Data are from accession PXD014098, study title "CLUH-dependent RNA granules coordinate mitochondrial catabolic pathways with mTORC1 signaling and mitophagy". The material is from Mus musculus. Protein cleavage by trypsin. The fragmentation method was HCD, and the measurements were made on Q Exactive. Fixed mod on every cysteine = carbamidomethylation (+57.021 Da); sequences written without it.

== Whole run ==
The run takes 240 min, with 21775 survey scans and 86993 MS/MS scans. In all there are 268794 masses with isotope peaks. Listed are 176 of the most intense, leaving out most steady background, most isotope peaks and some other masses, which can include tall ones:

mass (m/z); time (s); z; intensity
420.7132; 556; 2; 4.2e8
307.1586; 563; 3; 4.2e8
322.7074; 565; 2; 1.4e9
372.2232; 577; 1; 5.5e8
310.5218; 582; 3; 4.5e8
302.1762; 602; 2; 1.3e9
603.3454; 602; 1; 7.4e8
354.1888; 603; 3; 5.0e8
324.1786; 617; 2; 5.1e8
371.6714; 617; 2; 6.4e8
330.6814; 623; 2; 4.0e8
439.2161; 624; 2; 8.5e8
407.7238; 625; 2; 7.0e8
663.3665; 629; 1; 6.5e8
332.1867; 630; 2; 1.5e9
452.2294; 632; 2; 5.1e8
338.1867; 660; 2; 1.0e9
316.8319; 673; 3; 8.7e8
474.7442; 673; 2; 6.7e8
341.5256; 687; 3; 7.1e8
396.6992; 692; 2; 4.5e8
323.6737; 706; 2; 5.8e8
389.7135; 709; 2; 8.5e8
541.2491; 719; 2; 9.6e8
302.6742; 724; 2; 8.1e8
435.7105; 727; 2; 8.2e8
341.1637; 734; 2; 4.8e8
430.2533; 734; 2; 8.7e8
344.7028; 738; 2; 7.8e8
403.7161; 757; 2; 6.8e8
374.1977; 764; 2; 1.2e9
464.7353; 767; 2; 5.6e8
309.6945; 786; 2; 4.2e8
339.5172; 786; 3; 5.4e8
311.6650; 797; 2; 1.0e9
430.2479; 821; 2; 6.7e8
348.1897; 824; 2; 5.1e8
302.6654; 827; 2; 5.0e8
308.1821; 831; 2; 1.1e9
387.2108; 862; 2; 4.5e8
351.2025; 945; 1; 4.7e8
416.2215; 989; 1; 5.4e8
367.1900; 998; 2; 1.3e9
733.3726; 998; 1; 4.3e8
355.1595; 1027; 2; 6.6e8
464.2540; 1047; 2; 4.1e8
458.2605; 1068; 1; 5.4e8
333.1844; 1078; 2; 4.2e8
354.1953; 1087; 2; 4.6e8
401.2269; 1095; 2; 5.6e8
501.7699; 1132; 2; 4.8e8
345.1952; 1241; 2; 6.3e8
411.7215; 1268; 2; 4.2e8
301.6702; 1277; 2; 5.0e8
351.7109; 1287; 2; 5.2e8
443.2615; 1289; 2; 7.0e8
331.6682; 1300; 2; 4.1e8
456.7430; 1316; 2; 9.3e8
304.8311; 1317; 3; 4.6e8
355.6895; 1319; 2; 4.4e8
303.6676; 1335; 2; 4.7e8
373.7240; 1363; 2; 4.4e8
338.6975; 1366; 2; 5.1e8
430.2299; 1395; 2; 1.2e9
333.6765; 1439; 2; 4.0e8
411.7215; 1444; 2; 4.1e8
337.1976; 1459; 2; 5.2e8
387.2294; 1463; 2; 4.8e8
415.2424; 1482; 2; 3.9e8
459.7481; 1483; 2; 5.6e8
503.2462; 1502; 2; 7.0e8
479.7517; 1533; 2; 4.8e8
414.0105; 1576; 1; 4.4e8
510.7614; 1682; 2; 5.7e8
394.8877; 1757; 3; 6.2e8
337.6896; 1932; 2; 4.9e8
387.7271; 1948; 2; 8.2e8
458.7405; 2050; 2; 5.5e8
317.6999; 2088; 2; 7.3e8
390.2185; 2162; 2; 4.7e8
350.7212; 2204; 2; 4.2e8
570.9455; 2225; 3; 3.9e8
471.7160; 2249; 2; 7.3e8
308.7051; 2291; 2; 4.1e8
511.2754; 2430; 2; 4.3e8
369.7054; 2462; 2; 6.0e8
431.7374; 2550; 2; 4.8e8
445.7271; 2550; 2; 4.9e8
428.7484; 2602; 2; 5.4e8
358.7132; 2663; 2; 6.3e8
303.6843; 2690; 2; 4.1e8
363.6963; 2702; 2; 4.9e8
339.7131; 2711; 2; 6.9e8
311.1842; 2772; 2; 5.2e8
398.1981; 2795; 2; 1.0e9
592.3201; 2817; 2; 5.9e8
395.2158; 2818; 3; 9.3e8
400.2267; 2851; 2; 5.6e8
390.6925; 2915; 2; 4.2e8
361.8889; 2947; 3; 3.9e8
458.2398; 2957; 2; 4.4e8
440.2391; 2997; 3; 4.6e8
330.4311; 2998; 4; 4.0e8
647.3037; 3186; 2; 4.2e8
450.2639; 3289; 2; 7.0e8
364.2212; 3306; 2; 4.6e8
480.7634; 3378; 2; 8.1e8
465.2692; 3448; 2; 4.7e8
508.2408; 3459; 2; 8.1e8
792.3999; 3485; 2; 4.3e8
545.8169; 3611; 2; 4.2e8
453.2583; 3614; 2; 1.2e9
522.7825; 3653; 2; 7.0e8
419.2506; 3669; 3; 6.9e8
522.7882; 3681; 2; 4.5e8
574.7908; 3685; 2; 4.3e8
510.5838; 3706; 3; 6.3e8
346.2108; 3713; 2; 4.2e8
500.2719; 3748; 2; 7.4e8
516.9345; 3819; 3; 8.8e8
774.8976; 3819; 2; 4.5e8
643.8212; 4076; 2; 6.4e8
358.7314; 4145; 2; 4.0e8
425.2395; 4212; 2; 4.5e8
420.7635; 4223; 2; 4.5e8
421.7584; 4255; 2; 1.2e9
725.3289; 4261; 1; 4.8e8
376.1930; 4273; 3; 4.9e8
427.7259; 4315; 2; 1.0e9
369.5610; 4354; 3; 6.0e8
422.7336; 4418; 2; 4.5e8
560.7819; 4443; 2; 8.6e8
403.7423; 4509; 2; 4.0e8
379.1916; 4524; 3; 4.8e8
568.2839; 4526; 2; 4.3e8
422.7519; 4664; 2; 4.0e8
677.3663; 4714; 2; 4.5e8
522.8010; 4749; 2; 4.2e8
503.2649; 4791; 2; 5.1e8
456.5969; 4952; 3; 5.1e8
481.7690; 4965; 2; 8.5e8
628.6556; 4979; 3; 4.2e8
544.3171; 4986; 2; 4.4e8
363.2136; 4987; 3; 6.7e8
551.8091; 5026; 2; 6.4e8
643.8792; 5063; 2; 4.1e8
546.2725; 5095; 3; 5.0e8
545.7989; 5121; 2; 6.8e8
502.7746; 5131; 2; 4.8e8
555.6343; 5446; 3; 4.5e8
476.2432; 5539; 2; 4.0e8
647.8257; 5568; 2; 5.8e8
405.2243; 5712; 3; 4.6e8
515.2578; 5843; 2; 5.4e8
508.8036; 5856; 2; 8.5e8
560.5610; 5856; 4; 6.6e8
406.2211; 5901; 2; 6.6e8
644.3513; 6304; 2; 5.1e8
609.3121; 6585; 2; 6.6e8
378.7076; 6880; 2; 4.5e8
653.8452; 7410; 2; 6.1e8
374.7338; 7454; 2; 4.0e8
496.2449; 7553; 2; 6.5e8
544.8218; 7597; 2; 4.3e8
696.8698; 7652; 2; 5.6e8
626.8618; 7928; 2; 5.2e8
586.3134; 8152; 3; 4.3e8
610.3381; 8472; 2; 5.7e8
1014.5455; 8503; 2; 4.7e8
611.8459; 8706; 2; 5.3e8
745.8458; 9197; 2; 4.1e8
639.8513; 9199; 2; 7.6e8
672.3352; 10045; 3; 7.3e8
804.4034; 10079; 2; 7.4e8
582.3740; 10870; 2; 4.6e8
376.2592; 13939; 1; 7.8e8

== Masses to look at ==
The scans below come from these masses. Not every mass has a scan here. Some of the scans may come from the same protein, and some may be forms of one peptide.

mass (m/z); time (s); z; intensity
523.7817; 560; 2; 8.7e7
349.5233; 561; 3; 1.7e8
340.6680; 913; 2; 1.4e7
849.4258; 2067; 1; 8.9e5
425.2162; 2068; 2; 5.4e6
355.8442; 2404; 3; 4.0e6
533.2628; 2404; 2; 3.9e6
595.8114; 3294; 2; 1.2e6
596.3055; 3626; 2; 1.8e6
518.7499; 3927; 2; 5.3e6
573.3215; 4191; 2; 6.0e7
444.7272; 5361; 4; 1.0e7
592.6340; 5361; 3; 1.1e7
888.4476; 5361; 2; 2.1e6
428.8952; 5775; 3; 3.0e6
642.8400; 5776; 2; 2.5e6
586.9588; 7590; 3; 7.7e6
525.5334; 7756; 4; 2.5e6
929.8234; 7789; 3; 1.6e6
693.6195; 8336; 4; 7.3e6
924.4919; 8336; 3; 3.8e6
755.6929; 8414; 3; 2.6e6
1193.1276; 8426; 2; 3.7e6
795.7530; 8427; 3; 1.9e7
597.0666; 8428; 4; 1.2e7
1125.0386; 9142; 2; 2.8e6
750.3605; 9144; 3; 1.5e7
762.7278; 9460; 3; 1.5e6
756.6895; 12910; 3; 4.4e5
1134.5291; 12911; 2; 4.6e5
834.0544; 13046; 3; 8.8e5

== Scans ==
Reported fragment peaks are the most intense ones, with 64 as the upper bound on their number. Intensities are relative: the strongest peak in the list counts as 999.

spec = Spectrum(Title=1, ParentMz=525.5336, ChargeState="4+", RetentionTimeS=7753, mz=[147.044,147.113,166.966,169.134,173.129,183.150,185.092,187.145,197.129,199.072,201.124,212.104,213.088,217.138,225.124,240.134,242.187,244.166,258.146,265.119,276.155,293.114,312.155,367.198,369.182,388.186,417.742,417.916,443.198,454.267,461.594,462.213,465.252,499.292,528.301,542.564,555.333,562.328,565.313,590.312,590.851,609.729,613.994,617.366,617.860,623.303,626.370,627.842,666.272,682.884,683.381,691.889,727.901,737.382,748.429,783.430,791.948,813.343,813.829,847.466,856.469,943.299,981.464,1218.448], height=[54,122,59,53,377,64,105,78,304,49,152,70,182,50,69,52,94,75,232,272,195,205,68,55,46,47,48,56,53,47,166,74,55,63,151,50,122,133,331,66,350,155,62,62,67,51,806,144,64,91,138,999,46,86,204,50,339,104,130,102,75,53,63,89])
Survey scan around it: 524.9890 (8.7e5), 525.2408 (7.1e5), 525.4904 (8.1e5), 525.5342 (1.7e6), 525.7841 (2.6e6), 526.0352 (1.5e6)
Call: [Gln->pyro-Glu]-QLYESLMAAHVSRDRVIK, 99%
Identified fragments:
y1	147.11
int. SL-CO	173.13
a2	197.13
int. SL	201.12
b2	225.12
y2-H2O	242.19
int. YE-CO	265.12
int. YE	293.11
b3	388.19
y11+++	417.92
y12+++	461.59
y13+++	499.29
y14+++	528.30
y9++	555.33
y10++	590.85
y11-H2O++	617.37
y11-NH3++	617.86
y11++	626.37
y12-H2O++	682.88
y12-NH3++	683.38
y12++	691.89
y13++	748.43
y14-NH3++	783.43
y14++	791.95
y15-H2O++	847.47
y15++	856.47

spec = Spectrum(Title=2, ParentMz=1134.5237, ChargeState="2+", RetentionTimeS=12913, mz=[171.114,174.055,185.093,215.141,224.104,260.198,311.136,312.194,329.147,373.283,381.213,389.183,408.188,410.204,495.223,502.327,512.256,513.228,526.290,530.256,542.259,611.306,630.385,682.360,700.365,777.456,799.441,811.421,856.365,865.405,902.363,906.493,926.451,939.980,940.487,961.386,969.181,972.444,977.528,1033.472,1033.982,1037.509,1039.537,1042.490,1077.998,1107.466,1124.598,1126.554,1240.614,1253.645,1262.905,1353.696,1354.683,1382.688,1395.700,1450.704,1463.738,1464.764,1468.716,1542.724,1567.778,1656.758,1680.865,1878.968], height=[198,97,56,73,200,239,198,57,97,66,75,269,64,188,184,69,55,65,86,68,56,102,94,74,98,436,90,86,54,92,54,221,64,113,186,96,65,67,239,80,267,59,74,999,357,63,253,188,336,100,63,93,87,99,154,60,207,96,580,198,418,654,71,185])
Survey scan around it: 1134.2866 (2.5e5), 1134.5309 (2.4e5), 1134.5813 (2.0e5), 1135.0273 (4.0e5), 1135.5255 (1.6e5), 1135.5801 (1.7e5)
Call: [Acetyl]-AAPSGSVNCEEFAEFQELLK, 90%
Identified fragments:
b2	185.09
y2	260.20
int. PSGS	329.15
y3	373.28
b5-H2O	408.19
b6-H2O	495.22
y4	502.33
b6	513.23
int. PSGSVN	542.26
y5	630.39
y6	777.46
y7	906.49
y8	977.53
y18-H2O++	1033.47
y18-NH3++	1033.98
y18++	1042.49
y19++	1078.00
y9	1124.60
y10	1253.65
y11	1382.69
y12	1542.72
y13	1656.76

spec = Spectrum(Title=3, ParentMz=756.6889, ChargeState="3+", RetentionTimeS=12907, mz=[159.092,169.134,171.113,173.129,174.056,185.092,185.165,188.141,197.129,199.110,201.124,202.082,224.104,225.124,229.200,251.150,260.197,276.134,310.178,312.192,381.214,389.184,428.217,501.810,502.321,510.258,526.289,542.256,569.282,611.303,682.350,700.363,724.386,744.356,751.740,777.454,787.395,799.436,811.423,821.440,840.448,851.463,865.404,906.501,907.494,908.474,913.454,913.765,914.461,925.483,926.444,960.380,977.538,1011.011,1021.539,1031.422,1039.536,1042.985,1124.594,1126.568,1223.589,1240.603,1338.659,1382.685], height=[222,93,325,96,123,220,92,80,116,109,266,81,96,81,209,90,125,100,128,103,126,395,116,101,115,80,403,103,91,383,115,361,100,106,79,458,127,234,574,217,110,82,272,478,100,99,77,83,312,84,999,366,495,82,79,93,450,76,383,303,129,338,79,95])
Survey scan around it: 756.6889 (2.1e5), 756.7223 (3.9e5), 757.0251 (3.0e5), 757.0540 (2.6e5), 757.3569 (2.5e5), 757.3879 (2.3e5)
Same neutral mass as scan 2, at another charge and at about the same time. The peaks in common include scan 2's b2, y2, y4, y6, y7, y8, y9 and y11.
Call: [Acetyl]-AAPSGSVNCEEFAEFQELLK, 90%
Identified fragments:
b2	185.09
y2	260.20
y4	502.32
y6	777.45
y7	906.50
y8	977.54
y9	1124.59
y11	1382.69

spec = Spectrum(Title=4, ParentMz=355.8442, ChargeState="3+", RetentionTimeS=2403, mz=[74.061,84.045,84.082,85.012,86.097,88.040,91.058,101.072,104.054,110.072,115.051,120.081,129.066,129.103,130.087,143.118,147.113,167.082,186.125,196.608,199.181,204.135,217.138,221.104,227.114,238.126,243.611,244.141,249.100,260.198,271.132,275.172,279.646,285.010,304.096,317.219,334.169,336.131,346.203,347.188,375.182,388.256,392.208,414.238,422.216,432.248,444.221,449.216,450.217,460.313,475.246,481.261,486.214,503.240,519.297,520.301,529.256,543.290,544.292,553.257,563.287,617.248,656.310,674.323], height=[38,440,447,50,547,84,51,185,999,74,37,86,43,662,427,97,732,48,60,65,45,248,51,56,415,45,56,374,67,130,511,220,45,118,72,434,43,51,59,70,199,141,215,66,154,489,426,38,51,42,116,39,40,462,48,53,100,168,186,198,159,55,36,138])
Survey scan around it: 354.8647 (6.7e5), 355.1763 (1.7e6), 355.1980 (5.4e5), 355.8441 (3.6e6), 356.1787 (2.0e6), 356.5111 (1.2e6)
Call: SRMQMDGLK, 99%
Identified fragments:
y1++	74.06
Imm-Q-NH3	84.05
Imm-K-NH3	84.08
Imm-L/I	86.10
Imm-D	88.04
Imm-Q	101.07
Imm-M	104.05
y1-H2O	129.10
y1-NH3	130.09
y1	147.11
b2-NH3	227.11
b4-NH3++	243.61
b2	244.14
y2	260.20
int. MDG	304.10
y3	317.22
a3	347.19
b3	375.18
y4-H2O	414.24
y4	432.25
a4	475.25
b4-NH3	486.21
b4	503.24
y5	563.29
y6-NH3	674.32

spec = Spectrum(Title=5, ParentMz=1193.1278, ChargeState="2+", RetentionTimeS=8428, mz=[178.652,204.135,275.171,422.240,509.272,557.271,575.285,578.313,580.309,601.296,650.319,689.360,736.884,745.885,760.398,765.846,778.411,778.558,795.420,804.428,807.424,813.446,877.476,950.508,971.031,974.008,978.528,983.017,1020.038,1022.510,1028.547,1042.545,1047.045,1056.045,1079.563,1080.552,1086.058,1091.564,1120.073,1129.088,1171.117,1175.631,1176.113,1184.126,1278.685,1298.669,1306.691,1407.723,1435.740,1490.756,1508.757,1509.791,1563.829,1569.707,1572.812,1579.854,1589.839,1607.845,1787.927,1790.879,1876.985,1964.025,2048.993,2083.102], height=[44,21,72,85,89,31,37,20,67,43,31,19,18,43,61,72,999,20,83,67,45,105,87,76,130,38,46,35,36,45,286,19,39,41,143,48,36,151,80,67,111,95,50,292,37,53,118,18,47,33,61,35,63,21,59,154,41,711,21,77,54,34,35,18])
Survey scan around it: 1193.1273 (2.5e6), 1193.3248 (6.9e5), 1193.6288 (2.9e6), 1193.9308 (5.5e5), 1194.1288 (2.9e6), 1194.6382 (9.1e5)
Call: TIDDRIVHELNTTVPTASFAGK, 99%
Identified fragments:
y2	204.14
y3	275.17
y4	422.24
y5	509.27
int. PTASFA	575.29
y6	580.31
b5	601.30
b13-H2O++	745.89
y8-H2O	760.40
y8	778.41
b14-H2O++	795.42
b14++	804.43
b7	813.45
y9	877.48
b8	950.51
y18++	971.03
b18-NH3++	974.01
y10	978.53
y19-NH3++	1020.04
y19++	1028.55
b19-H2O++	1047.05
b19++	1056.05
b9	1079.56
y20++	1086.06
b20++	1091.56
b21++	1120.07
prec-H2O++	1184.13
a11	1278.69
b11	1306.69
b12	1407.72
y14	1435.74
b13-H2O	1490.76
b13	1508.76
y15	1572.81
a14	1579.85
b14-H2O	1589.84
b14	1607.85
b16-H2O	1787.93
b17	1876.99
b18	1964.03

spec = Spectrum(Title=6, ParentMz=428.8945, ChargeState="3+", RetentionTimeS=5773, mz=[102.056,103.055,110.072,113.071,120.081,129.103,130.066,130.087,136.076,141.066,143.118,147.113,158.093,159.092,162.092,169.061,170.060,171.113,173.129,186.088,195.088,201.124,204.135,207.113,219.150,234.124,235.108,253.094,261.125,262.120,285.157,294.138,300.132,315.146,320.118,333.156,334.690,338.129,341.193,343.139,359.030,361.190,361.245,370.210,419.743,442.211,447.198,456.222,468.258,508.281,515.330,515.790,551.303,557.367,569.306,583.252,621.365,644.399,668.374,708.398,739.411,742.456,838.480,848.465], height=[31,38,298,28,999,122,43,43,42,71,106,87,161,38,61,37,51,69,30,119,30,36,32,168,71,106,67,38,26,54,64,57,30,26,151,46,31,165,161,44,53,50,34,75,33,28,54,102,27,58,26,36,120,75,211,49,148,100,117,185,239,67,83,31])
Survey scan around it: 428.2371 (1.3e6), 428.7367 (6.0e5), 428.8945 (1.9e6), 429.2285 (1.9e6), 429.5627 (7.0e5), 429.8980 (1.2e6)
Call: NANFVAVLDHGK, 99%
Identified fragments:
Imm-H	110.07
Imm-F	120.08
y1-H2O	129.10
y1-NH3	130.09
int. VA-CO	143.12
y1	147.11
a2	158.09
b2-NH3	169.06
int. VA	171.11
b2	186.09
int. HG	195.09
y2	204.14
int. NF-CO	234.12
int. DH	253.09
int. NF	262.12
y5++	285.16
b3	300.13
int. ANF	333.16
y6++	334.69
y3	341.19
int. NFV	361.19
y7++	370.21
y8++	419.74
b4	447.20
y4	456.22
y5	569.31
y6	668.37
y7	739.41
y8	838.48

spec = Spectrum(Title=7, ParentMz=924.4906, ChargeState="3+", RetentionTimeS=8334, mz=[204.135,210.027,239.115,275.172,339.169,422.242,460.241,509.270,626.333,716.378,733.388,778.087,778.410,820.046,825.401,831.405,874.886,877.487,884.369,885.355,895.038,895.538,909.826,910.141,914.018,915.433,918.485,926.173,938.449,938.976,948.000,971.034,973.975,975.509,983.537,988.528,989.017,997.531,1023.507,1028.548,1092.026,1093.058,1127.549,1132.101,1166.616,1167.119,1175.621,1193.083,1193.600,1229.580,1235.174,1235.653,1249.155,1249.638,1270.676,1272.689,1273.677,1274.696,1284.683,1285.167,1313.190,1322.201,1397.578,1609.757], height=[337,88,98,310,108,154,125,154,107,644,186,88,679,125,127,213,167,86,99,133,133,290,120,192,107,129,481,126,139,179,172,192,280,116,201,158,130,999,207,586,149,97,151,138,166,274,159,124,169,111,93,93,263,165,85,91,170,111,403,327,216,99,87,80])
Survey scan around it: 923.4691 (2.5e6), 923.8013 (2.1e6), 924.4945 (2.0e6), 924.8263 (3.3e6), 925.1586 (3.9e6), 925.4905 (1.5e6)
Relative to scan 5, the neutral mass is about 386.21 Da heavier. The peaks in common include that scan's y2, y3, y4, y5, y8, y9, y18++ and y19++. Moved by the same mass, divided by the ion's charge: scan 5's b14++ to 997.53 (b17++ here), b19++ to 1249.16 (b22++ here), b20++ to 1284.68 (b23++ here), b21++ to 1313.19 (b24++ here).
Call: VMRTIDDRIVHELNTTVPTASFAGK, 90%
Identified fragments:
y2	204.14
y3	275.17
y4	422.24
y5	509.27
b6	716.38
b12++	733.39
y8	778.41
b7	831.41
y9	877.49
prec-H2O+++	918.49
b16++	948.00
y18++	971.03
b17-H2O++	988.53
b17-NH3++	989.02
b17++	997.53
y19++	1028.55
b20++	1132.10
b21-H2O++	1166.62
b21-NH3++	1167.12
b21++	1175.62
b22++	1249.16
b23++	1284.68
b24++	1313.19

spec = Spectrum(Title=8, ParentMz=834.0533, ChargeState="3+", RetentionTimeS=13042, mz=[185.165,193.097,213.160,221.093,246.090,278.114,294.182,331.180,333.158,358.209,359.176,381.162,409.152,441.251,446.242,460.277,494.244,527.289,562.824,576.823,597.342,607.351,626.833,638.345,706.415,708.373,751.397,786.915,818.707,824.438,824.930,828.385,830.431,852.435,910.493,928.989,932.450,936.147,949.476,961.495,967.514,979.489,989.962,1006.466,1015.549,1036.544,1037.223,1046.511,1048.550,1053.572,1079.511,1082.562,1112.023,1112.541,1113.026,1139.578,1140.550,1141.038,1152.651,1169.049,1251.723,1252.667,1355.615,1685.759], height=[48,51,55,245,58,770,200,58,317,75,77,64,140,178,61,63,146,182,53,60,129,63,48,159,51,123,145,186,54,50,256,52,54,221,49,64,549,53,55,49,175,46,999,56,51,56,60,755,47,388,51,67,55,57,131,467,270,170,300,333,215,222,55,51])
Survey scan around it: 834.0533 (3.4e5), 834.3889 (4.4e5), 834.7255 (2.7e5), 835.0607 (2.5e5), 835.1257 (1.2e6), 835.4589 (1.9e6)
Call: YGGMLDCMASSFRQEGIGVFFK, 99%
Identified fragments:
a2	193.10
b2	221.09
int. GGM	246.09
b3	278.11
y2	294.18
int. GGML	359.18
a4	381.16
b4	409.15
y3	441.25
y5	597.34
y13++	751.40
y14++	786.92
prec-NH3+++	828.39
y15++	852.44
y16++	932.45
y17++	989.96
y18++	1046.51
y19++	1112.02
y21++	1169.05

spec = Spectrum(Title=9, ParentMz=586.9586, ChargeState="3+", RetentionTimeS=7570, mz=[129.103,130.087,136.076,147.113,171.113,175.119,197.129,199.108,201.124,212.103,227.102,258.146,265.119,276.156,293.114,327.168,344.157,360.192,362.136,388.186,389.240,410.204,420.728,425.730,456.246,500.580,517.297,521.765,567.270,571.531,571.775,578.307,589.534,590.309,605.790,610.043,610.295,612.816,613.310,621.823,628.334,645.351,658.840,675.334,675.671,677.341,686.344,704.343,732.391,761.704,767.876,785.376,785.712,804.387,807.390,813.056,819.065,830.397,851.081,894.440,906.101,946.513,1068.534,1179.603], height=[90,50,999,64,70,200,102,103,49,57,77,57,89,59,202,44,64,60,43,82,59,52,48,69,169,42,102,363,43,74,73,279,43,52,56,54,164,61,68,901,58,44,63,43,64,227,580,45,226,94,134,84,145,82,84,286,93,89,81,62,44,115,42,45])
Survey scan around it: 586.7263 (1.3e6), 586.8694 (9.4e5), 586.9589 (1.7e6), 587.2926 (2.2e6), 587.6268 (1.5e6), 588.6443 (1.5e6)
Compared with scan 1, this peptide measures about 340.25 Da lighter. The peaks in common include that scan's b3. Moved by the same mass, divided by the ion's charge: that scan's y10++ to 420.73 (y7++ here), y11++ to 456.25 (y8++ here), y12++ to 521.77 (y9++ here), y13++ to 578.31 (y10++ here), y14++ to 621.82 (y11++ here).
Call: [Gln->pyro-Glu]-QLYESLMAAHVSRDR, 99%
Identified fragments:
Imm-Y	136.08
y1	175.12
a2	197.13
int. SL	201.12
int. YE-CO	265.12
int. YE	293.11
a3	360.19
b3	388.19
y7++	420.73
y8++	456.25
y9++	521.77
y10++	578.31
y11-H2O++	612.82
y11-NH3++	613.31
y11++	621.82
y12-H2O++	677.34
y12++	686.34
y13++	767.88

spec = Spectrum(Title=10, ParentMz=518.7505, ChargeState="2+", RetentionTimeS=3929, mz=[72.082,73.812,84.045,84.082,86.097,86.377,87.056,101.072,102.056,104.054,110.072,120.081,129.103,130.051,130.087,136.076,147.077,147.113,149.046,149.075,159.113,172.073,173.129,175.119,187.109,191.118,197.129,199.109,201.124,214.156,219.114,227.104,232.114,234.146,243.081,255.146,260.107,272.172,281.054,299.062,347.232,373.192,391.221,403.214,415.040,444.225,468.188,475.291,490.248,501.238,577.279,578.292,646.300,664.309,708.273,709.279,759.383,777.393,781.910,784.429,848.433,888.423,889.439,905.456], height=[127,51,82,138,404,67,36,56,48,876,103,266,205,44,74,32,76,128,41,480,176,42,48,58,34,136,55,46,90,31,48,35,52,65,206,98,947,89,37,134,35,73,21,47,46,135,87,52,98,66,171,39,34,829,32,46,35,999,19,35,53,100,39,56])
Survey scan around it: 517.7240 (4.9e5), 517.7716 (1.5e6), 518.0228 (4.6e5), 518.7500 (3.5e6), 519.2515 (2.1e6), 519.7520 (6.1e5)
Call: MQISSSMPR, 99%
Identified fragments:
Imm-Q-NH3	84.05
Imm-L/I	86.10
Imm-Q	101.07
Imm-M	104.05
int. IS-CO	173.13
y1	175.12
int. IS	201.12
a2	232.11
b2-NH3	243.08
y2-NH3	255.15
b2	260.11
y2	272.17
b3	373.19
y3	403.21
y8-H2O++	444.23
y4	490.25
y5	577.28
y6-H2O	646.30
y6	664.31
y7-H2O	759.38
y7	777.39
y8-NH3	888.42
y8	905.46

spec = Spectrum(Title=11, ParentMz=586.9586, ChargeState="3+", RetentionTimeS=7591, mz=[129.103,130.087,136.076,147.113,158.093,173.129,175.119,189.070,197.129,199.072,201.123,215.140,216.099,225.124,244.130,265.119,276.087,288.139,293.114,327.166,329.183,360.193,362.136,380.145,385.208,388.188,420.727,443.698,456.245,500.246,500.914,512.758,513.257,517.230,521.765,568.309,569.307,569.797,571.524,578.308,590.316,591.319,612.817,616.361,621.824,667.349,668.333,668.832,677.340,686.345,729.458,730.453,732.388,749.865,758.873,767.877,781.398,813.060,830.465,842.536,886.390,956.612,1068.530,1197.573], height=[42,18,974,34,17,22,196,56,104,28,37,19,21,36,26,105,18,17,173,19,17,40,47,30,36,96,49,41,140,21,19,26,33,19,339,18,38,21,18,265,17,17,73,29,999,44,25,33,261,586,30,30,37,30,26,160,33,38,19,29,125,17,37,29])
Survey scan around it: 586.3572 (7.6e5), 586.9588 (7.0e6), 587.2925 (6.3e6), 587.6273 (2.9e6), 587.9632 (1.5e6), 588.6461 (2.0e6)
Same precursor as scan 9 and at about the same time. Recurring here: scan 9's y1, y7++, y8++, y9++, y10++, y11++, y12++ and y13++.
Call: [Gln->pyro-Glu]-QLYESLMAAHVSRDR, 99%
Identified fragments:
Imm-Y	136.08
y1-NH3	158.09
int. SL-CO	173.13
y1	175.12
a2	197.13
int. SL	201.12
b2	225.12
int. YE-CO	265.12
int. YE	293.11
a3	360.19
int. YES-H2O	362.14
int. YES	380.15
y6++	385.21
b3	388.19
y7++	420.73
y8++	456.25
y9-H2O++	512.76
y9-NH3++	513.26
b4	517.23
y9++	521.77
y10-H2O++	569.31
y10-NH3++	569.80
y10++	578.31
y11-H2O++	612.82
y11++	621.82
y12-H2O++	677.34
y12++	686.35
y13-H2O++	758.87
y13++	767.88

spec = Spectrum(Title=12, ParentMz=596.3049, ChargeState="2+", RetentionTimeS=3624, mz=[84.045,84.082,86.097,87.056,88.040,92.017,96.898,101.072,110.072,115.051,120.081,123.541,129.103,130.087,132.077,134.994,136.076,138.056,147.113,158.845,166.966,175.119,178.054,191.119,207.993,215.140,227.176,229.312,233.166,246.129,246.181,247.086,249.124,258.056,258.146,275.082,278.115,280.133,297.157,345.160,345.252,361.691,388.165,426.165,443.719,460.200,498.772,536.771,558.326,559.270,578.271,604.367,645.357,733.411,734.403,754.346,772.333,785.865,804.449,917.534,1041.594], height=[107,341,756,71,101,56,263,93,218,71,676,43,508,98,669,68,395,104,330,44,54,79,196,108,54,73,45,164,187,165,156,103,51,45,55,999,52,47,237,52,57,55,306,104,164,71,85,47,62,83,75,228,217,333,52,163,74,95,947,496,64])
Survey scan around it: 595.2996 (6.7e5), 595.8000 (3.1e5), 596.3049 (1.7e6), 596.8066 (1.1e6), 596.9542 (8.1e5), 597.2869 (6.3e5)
Call: NCIAQ[Deamidated]TSAVVK, 99%
Identified fragments:
Imm-K-NH3	84.08
Imm-L/I	86.10
a1	87.06
y1-H2O	129.10
y1-NH3	130.09
y1	147.11
y2	246.18
a2	247.09
b2-NH3	258.06
int. SAV	258.15
b2	275.08
int. CIA	345.16
y3	345.25
b3	388.17
y6	604.37
y7	733.41
y8	804.45
y9	917.53

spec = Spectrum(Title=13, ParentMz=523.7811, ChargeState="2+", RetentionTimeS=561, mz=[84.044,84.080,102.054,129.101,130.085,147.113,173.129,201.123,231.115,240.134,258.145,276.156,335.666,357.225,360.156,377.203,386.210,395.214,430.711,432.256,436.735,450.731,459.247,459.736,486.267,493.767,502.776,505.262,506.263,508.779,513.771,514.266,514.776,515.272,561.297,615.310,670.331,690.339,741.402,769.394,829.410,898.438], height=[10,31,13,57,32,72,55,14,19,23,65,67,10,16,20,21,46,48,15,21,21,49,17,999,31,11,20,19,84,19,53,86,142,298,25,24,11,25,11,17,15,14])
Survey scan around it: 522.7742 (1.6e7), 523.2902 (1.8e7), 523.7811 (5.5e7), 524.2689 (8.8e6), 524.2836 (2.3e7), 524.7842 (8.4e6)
Call: SLREEREK, 90%
Identified fragments:
Imm-E-H2O	84.04
Imm-K-NH3	84.08
Imm-E	102.05
y1-H2O	129.10
y1-NH3	130.09
y1	147.11
a2	173.13
b2	201.12
y2-H2O	258.15
y2	276.16
b3	357.23
b6-H2O++	377.20
b6++	386.21
y3	432.26
b7++	450.73
b4	486.27
prec-H2O++	514.78
prec-NH3++	515.27
y4	561.30
b5	615.31
y5	690.34
y6-NH3	829.41

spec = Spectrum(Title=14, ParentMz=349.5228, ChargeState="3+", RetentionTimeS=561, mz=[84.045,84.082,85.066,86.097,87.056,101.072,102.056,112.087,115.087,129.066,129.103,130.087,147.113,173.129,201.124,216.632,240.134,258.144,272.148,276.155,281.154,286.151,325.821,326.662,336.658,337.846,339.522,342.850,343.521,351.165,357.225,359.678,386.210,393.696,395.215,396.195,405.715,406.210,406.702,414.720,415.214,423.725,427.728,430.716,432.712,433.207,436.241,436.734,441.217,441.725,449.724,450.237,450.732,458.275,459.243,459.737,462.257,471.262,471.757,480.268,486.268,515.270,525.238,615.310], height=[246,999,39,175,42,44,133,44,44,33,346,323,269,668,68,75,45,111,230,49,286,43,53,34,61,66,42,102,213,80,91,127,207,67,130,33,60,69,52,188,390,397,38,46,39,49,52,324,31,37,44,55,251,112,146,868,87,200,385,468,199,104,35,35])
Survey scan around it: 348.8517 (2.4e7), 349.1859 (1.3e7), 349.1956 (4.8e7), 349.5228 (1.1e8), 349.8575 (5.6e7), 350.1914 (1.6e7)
The same neutral mass as scan 13, in a different charge state and at about the same time. The peaks in common include that scan's b2, b3, b4, b5, b6++, b7++, y1 and y2.
Call: SLREEREK, 90%
Identified fragments:
Imm-E-H2O	84.05
Imm-K-NH3	84.08
Imm-L/I	86.10
Imm-E	102.06
Imm-R-NH3	112.09
y1-H2O	129.10
y1-NH3	130.09
y1	147.11
a2	173.13
b2	201.12
y3++	216.63
y2-H2O	258.14
y4-H2O++	272.15
y2	276.16
y4++	281.15
int. RE	286.15
prec-H2O+++	343.52
b3	357.23
b6++	386.21
y6-H2O++	414.72
y6-NH3++	415.21
y6++	423.73
b7-H2O++	441.73
b7++	450.73
a4	458.28
y7-H2O++	471.26
y7-NH3++	471.76
y7++	480.27
b4	486.27
b5	615.31

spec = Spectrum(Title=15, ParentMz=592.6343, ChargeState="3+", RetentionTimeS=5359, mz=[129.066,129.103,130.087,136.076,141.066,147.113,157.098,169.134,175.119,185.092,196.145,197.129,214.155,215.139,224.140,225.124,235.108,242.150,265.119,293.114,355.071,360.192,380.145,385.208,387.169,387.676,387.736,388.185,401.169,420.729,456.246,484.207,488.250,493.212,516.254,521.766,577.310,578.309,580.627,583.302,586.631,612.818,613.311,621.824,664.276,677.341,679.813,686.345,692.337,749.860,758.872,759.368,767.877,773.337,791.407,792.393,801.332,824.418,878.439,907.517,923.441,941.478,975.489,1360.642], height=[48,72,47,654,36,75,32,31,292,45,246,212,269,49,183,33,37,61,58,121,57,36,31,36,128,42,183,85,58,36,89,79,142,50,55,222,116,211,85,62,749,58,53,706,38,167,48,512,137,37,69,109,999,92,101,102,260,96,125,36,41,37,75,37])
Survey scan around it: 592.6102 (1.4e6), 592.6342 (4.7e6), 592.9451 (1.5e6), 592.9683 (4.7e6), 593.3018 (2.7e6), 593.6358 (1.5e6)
Compared with scan 9, the neutral mass is about 17.03 Da heavier. The peaks in common include scan 9's y1, y7++, y8++, y9++, y10++, y11++, y12++ and y13++.
Call: QLYESLMAAHVSRDR, 99%
Identified fragments:
Imm-Y	136.08
y1	175.12
a2	214.16
b2-H2O	224.14
b2-NH3	225.12
b2	242.15
int. YE-CO	265.12
int. YE	293.11
int. YES	380.15
y6++	385.21
b3-NH3	388.19
y7++	420.73
y8++	456.25
y9++	521.77
y10++	578.31
prec-H2O+++	586.63
y11-H2O++	612.82
b11-H2O++	613.31
y11++	621.82
y12-H2O++	677.34
y12++	686.35
y13-H2O++	758.87
y13-NH3++	759.37
y13++	767.88
b14-H2O++	792.39
y14++	824.42

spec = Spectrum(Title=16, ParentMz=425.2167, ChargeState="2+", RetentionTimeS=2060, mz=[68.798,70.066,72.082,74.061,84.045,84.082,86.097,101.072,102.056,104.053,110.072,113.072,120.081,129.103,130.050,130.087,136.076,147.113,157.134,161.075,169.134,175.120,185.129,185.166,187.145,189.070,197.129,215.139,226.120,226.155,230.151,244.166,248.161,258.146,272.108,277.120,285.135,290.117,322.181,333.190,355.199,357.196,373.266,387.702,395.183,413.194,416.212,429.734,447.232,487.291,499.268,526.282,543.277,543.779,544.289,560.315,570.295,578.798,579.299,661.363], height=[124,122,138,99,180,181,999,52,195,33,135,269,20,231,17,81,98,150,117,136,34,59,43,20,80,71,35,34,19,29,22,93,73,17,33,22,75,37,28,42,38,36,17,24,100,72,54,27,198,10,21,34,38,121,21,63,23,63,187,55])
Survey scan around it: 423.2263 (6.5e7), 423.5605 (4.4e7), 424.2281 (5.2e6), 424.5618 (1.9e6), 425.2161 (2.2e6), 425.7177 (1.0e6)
Call: GMTLNSAR, 99%
Identified fragments:
Imm-T	74.06
Imm-L/I	86.10
Imm-M	104.05
a2	161.08
y1	175.12
b2	189.07
b3-H2O	272.11
b3	290.12
y6-H2O++	322.18
y3	333.19
y7-H2O++	387.70
prec-H2O++	416.21
y4	447.23
y5	560.32
y6	661.36

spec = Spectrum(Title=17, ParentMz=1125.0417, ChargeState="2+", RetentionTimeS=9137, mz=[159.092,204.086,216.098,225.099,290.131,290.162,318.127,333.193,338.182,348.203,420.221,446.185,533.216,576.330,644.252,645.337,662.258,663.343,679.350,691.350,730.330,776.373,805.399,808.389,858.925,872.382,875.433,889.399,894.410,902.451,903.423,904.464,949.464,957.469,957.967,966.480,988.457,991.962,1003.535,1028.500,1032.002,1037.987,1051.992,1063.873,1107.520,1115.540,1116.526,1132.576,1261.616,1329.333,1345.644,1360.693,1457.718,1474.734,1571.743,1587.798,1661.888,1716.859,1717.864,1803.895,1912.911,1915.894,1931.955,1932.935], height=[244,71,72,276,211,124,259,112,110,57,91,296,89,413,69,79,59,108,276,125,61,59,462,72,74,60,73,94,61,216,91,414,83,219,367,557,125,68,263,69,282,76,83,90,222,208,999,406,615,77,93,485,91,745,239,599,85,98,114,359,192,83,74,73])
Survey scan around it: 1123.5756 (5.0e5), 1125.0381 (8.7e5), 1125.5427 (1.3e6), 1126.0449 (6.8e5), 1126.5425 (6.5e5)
Call: WMQSELNVEEVVNDRSWK, 99%
Identified fragments:
Imm-W	159.09
int. QS	216.10
a2	290.13
b2	318.13
y2	333.19
y3	420.22
b3	446.19
b4	533.22
y4	576.33
b5-H2O	644.25
b5	662.26
y5	691.35
y6	805.40
y14++	858.93
b7	889.40
y15++	902.45
y7	904.46
y16-H2O++	957.47
y16-NH3++	957.97
y16++	966.48
b8	988.46
y8	1003.54
y17++	1032.00
b17++	1051.99
y9-NH3	1115.54
prec-NH3++	1116.53
y9	1132.58
y10	1261.62
y11	1360.69
y12-NH3	1457.72
y12	1474.73
y13	1587.80
y14	1716.86
y14 isotope	1717.86
y15	1803.90
y16	1931.96

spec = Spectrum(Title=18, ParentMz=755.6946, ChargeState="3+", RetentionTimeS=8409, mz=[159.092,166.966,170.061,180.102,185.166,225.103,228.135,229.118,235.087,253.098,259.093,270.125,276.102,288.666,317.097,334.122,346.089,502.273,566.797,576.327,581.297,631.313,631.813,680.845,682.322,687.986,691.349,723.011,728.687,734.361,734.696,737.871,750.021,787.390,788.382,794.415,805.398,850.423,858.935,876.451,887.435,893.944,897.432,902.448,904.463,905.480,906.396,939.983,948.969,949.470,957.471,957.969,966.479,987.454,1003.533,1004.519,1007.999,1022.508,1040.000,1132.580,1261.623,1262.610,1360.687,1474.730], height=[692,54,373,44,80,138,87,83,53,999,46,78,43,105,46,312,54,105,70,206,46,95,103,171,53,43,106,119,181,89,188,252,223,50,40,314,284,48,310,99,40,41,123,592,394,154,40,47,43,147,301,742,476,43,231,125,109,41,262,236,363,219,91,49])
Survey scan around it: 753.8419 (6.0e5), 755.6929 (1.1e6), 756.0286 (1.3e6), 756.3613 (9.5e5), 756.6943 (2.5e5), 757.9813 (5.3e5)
Against scan 17, this peptide measures about 15.99 Da heavier. Shared peaks include scan 17's y8, y9, y10, y11, y12, y14++, y15++ and y16++. Shifted by that mass, divided by the ion's charge: scan 17's b2 to 334.12, y17++ to 1040.00.
Call: WM[Oxidation]QSELNVEEVVNDRSWK, 99%
Identified fragments:
Imm-W	159.09
int. LN	228.14
int. VE	229.12
int. EE	259.09
b2-CH4SO	270.13
int. M[Oxidation]Q	276.10
y4++	288.67
b2	334.12
y8++	502.27
y9++	566.80
y4	576.33
y10++	631.31
y10++ isotope	631.81
y11++	680.85
y5	691.35
prec-CH4SO+++	734.36
prec-CH4SO+++ isotope	734.70
y12++	737.87
prec-NH3+++	750.02
y6-H2O	787.39
y6-NH3	788.38
y13++	794.42
y6	805.40
y14-NH3++	850.42
y14++	858.94
y7-NH3	887.44
y15-NH3++	893.94
y15++	902.45
y7	904.46
y16-H2O++	957.47
y16-NH3++	957.97
y16++	966.48
y8	1003.53
y17-CH4SO++	1008.00
y17++	1040.00
y9	1132.58
y10	1261.62
y11	1360.69
y12	1474.73

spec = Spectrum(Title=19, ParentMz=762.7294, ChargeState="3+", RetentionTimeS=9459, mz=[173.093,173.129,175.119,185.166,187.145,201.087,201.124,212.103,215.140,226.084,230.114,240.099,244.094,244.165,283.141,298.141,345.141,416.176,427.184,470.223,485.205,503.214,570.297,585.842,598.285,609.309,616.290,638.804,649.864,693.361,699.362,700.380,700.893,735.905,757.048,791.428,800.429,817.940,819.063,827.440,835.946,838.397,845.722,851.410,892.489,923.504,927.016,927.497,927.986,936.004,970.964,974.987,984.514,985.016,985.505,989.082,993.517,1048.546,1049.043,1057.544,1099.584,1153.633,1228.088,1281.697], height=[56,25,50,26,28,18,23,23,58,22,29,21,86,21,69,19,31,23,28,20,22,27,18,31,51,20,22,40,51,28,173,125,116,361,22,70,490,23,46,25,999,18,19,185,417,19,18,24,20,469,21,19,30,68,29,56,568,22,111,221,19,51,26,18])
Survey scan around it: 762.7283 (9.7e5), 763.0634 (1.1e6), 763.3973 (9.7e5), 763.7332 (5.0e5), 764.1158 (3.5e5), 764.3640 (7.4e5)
Call: ATQDSLAEATQLAEERIGNIR, 99%
Identified fragments:
b2	173.09
int. SL-CO	173.13
y1	175.12
int. AE	201.09
int. SL	201.12
int. TQ-H2O	212.10
int. TQ	230.11
int. QD	244.09
b3-H2O	283.14
int. TQD	345.14
b4	416.18
b5-H2O	485.21
b5	503.21
b6-H2O	598.29
b6	616.29
y11++	649.86
y12++	700.38
y13++	735.91
prec-NH3+++	757.05
y14-H2O++	791.43
y14++	800.43
y15-NH3++	827.44
y15++	835.95
y16++	892.49
y17-NH3++	927.50
y17++	936.00
y18-H2O++	984.51
y18-H2O++ isotope	985.02
y18++	993.52
y19-H2O++	1048.55
y19-NH3++	1049.04
y19++	1057.54
y10-NH3	1153.63
y11-NH3	1281.70

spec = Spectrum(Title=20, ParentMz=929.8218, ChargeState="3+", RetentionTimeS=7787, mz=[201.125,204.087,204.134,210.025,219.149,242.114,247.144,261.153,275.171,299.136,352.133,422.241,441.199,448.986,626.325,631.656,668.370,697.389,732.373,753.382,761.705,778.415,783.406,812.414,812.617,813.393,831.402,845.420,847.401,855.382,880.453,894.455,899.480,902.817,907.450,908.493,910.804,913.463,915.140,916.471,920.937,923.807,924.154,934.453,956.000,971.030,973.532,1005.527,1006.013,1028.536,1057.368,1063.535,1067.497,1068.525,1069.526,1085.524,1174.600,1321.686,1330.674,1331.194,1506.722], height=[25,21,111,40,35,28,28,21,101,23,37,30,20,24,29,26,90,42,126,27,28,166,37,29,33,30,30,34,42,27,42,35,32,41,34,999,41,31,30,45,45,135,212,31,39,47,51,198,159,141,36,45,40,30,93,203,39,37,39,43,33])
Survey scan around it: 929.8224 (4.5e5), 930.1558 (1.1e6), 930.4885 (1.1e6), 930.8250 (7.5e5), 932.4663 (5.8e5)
Against scan 7, the neutral mass is about 15.99 Da heavier. The peaks in common include scan 7's y2, y3, y4, y8, y18++ and y19++. Shifted by that mass, divided by the ion's charge: that scan's b6 to 732.37, b7 to 847.40, b16++ to 956.00, b17++ to 1005.53.
Call: VM[Oxidation]RTIDDRIVHELNTTVPTASFAGK, 90%
Identified fragments:
y2	204.13
y3	275.17
y4	422.24
b6-CH4SO	668.37
b6	732.37
y8	778.42
b7-CH4SO	783.41
b7	847.40
prec-CH4SO+++	908.49
prec-H2O+++	923.81
prec-NH3+++	924.15
b16++	956.00
y18++	971.03
b17++	1005.53
y19++	1028.54
b21-H2O++	1174.60

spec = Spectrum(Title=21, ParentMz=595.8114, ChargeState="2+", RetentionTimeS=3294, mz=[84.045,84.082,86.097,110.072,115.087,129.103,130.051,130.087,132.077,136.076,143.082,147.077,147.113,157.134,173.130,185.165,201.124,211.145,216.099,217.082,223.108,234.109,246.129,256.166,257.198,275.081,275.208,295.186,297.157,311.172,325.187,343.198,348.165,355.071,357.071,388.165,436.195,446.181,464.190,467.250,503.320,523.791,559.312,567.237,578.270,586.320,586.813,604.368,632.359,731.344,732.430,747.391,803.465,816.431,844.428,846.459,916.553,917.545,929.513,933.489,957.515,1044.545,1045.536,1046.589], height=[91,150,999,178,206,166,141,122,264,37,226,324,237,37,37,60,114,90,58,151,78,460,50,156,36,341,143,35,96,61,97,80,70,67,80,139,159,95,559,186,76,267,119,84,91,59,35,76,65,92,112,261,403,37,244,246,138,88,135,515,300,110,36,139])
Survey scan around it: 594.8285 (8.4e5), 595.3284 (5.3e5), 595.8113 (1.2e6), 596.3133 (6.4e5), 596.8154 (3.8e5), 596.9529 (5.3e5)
Relative to scan 12, this peptide measures about 0.99 Da lighter. Recurring here: that scan's b2, b3, y1 and y6. Moved by the same mass: that scan's y7 to 732.43, y8 to 803.47, y9 to 916.55.
Call: NCIAQTSAVVK, 90%
Identified fragments:
Imm-Q-NH3	84.05
Imm-K-NH3	84.08
Imm-L/I	86.10
y1-H2O	129.10
y1-NH3	130.09
y1	147.11
b2	275.08
b3	388.17
y5	503.32
prec-H2O++	586.81
y6	604.37
y7	732.43
y8	803.47
y9	916.55

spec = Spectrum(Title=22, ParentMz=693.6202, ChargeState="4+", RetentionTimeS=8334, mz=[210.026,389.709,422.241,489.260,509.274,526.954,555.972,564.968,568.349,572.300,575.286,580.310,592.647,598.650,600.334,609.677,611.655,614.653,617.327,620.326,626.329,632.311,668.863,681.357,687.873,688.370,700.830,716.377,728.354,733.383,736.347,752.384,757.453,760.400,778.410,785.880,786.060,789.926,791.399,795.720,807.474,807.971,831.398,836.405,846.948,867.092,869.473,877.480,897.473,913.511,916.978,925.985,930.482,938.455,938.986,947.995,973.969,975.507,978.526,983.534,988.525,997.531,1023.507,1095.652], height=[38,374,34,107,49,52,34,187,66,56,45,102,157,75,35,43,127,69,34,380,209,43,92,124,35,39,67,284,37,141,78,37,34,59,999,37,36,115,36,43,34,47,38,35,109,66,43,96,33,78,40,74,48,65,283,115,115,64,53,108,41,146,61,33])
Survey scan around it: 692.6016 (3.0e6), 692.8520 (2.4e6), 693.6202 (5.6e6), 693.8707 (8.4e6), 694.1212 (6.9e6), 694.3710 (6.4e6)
The same neutral mass as scan 7, in a different charge state and at about the same time. The peaks in common include that scan's b7, b12++, b16++, b17++, y4, y5, y8 and y9.
Call: VMRTIDDRIVHELNTTVPTASFAGK, 99%
Identified fragments:
y8++	389.71
y4	422.24
b12+++	489.26
y5	509.27
b13+++	526.95
b14+++	564.97
int. PTASFA	575.29
y6	580.31
b15+++	598.65
b10++	600.33
b11++	668.86
y7	681.36
b6	716.38
b12++	733.38
y8-H2O	760.40
y8	778.41
b13++	789.93
b7	831.40
b14++	846.95
y9	877.48
b15++	897.47
b16-H2O++	938.99
b16++	948.00
y10	978.53
b17-H2O++	988.53
b17++	997.53

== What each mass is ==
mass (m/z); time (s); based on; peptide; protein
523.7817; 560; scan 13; SLREEREK; Mix23
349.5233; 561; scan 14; SLREEREK; Mix23
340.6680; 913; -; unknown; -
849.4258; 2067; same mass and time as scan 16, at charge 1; GMTLNSAR; Slc25a45
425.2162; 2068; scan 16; GMTLNSAR; Slc25a45
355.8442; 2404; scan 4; SRMQMDGLK; Slc25a45
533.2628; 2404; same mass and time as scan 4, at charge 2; SRMQMDGLK; Slc25a45
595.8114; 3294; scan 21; NCIAQTSAVVK; Mix23
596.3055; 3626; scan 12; NCIAQ[Deamidated]TSAVVK; Mix23
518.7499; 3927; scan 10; MQISSSMPR; Slc25a45
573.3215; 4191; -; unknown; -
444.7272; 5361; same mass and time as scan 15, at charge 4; QLYESLMAAHVSRDR; Mix23
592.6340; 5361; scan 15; QLYESLMAAHVSRDR; Mix23
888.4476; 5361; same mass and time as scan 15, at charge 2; QLYESLMAAHVSRDR; Mix23
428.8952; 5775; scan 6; NANFVAVLDHGK; Abcb10
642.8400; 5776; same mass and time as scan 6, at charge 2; NANFVAVLDHGK; Abcb10
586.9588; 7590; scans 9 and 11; [Gln->pyro-Glu]-QLYESLMAAHVSRDR; Mix23
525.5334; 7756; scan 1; [Gln->pyro-Glu]-QLYESLMAAHVSRDRVIK; Mix23
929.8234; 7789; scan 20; VM[Oxidation]RTIDDRIVHELNTTVPTASFAGK; Mix23
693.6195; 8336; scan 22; VMRTIDDRIVHELNTTVPTASFAGK; Mix23
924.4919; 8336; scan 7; VMRTIDDRIVHELNTTVPTASFAGK; Mix23
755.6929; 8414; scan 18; WM[Oxidation]QSELNVEEVVNDRSWK; Mix23
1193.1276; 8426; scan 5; TIDDRIVHELNTTVPTASFAGK; Mix23
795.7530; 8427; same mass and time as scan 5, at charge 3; TIDDRIVHELNTTVPTASFAGK; Mix23
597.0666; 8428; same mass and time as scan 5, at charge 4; TIDDRIVHELNTTVPTASFAGK; Mix23
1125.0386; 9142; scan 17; WMQSELNVEEVVNDRSWK; Mix23
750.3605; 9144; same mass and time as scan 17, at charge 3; WMQSELNVEEVVNDRSWK; Mix23
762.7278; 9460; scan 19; ATQDSLAEATQLAEERIGNIR; Abcb10
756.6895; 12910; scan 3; [Acetyl]-AAPSGSVNCEEFAEFQELLK; Mix23
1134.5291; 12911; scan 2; [Acetyl]-AAPSGSVNCEEFAEFQELLK; Mix23
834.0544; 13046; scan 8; YGGMLDCMASSFRQEGIGVFFK; Slc25a45

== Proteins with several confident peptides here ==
- Scans 1, 2, 3, 5, 7, 9, 11, 12, 13, 14, 15, 17, 18, 20, 21 and 22: 8 peptides of Protein MIX23 (Mix23, Q8R3Q6). These scans cover residues 2-46, 55-91 and 111-128 of its 144 residues.
- Scans 4, 8, 10 and 16: 4 peptides of Solute carrier family 25 member 45 (Slc25a45, Q8CFJ7). These scans cover residues 135-143, 227-235 and 239-268 of its 288 residues.
- Scans 6 and 19: 2 peptides of ATP-binding cassette sub-family B member 10, mitochondrial (Abcb10, Q9JI39). These scans cover residues 307-327 and 662-673 of its 715 residues.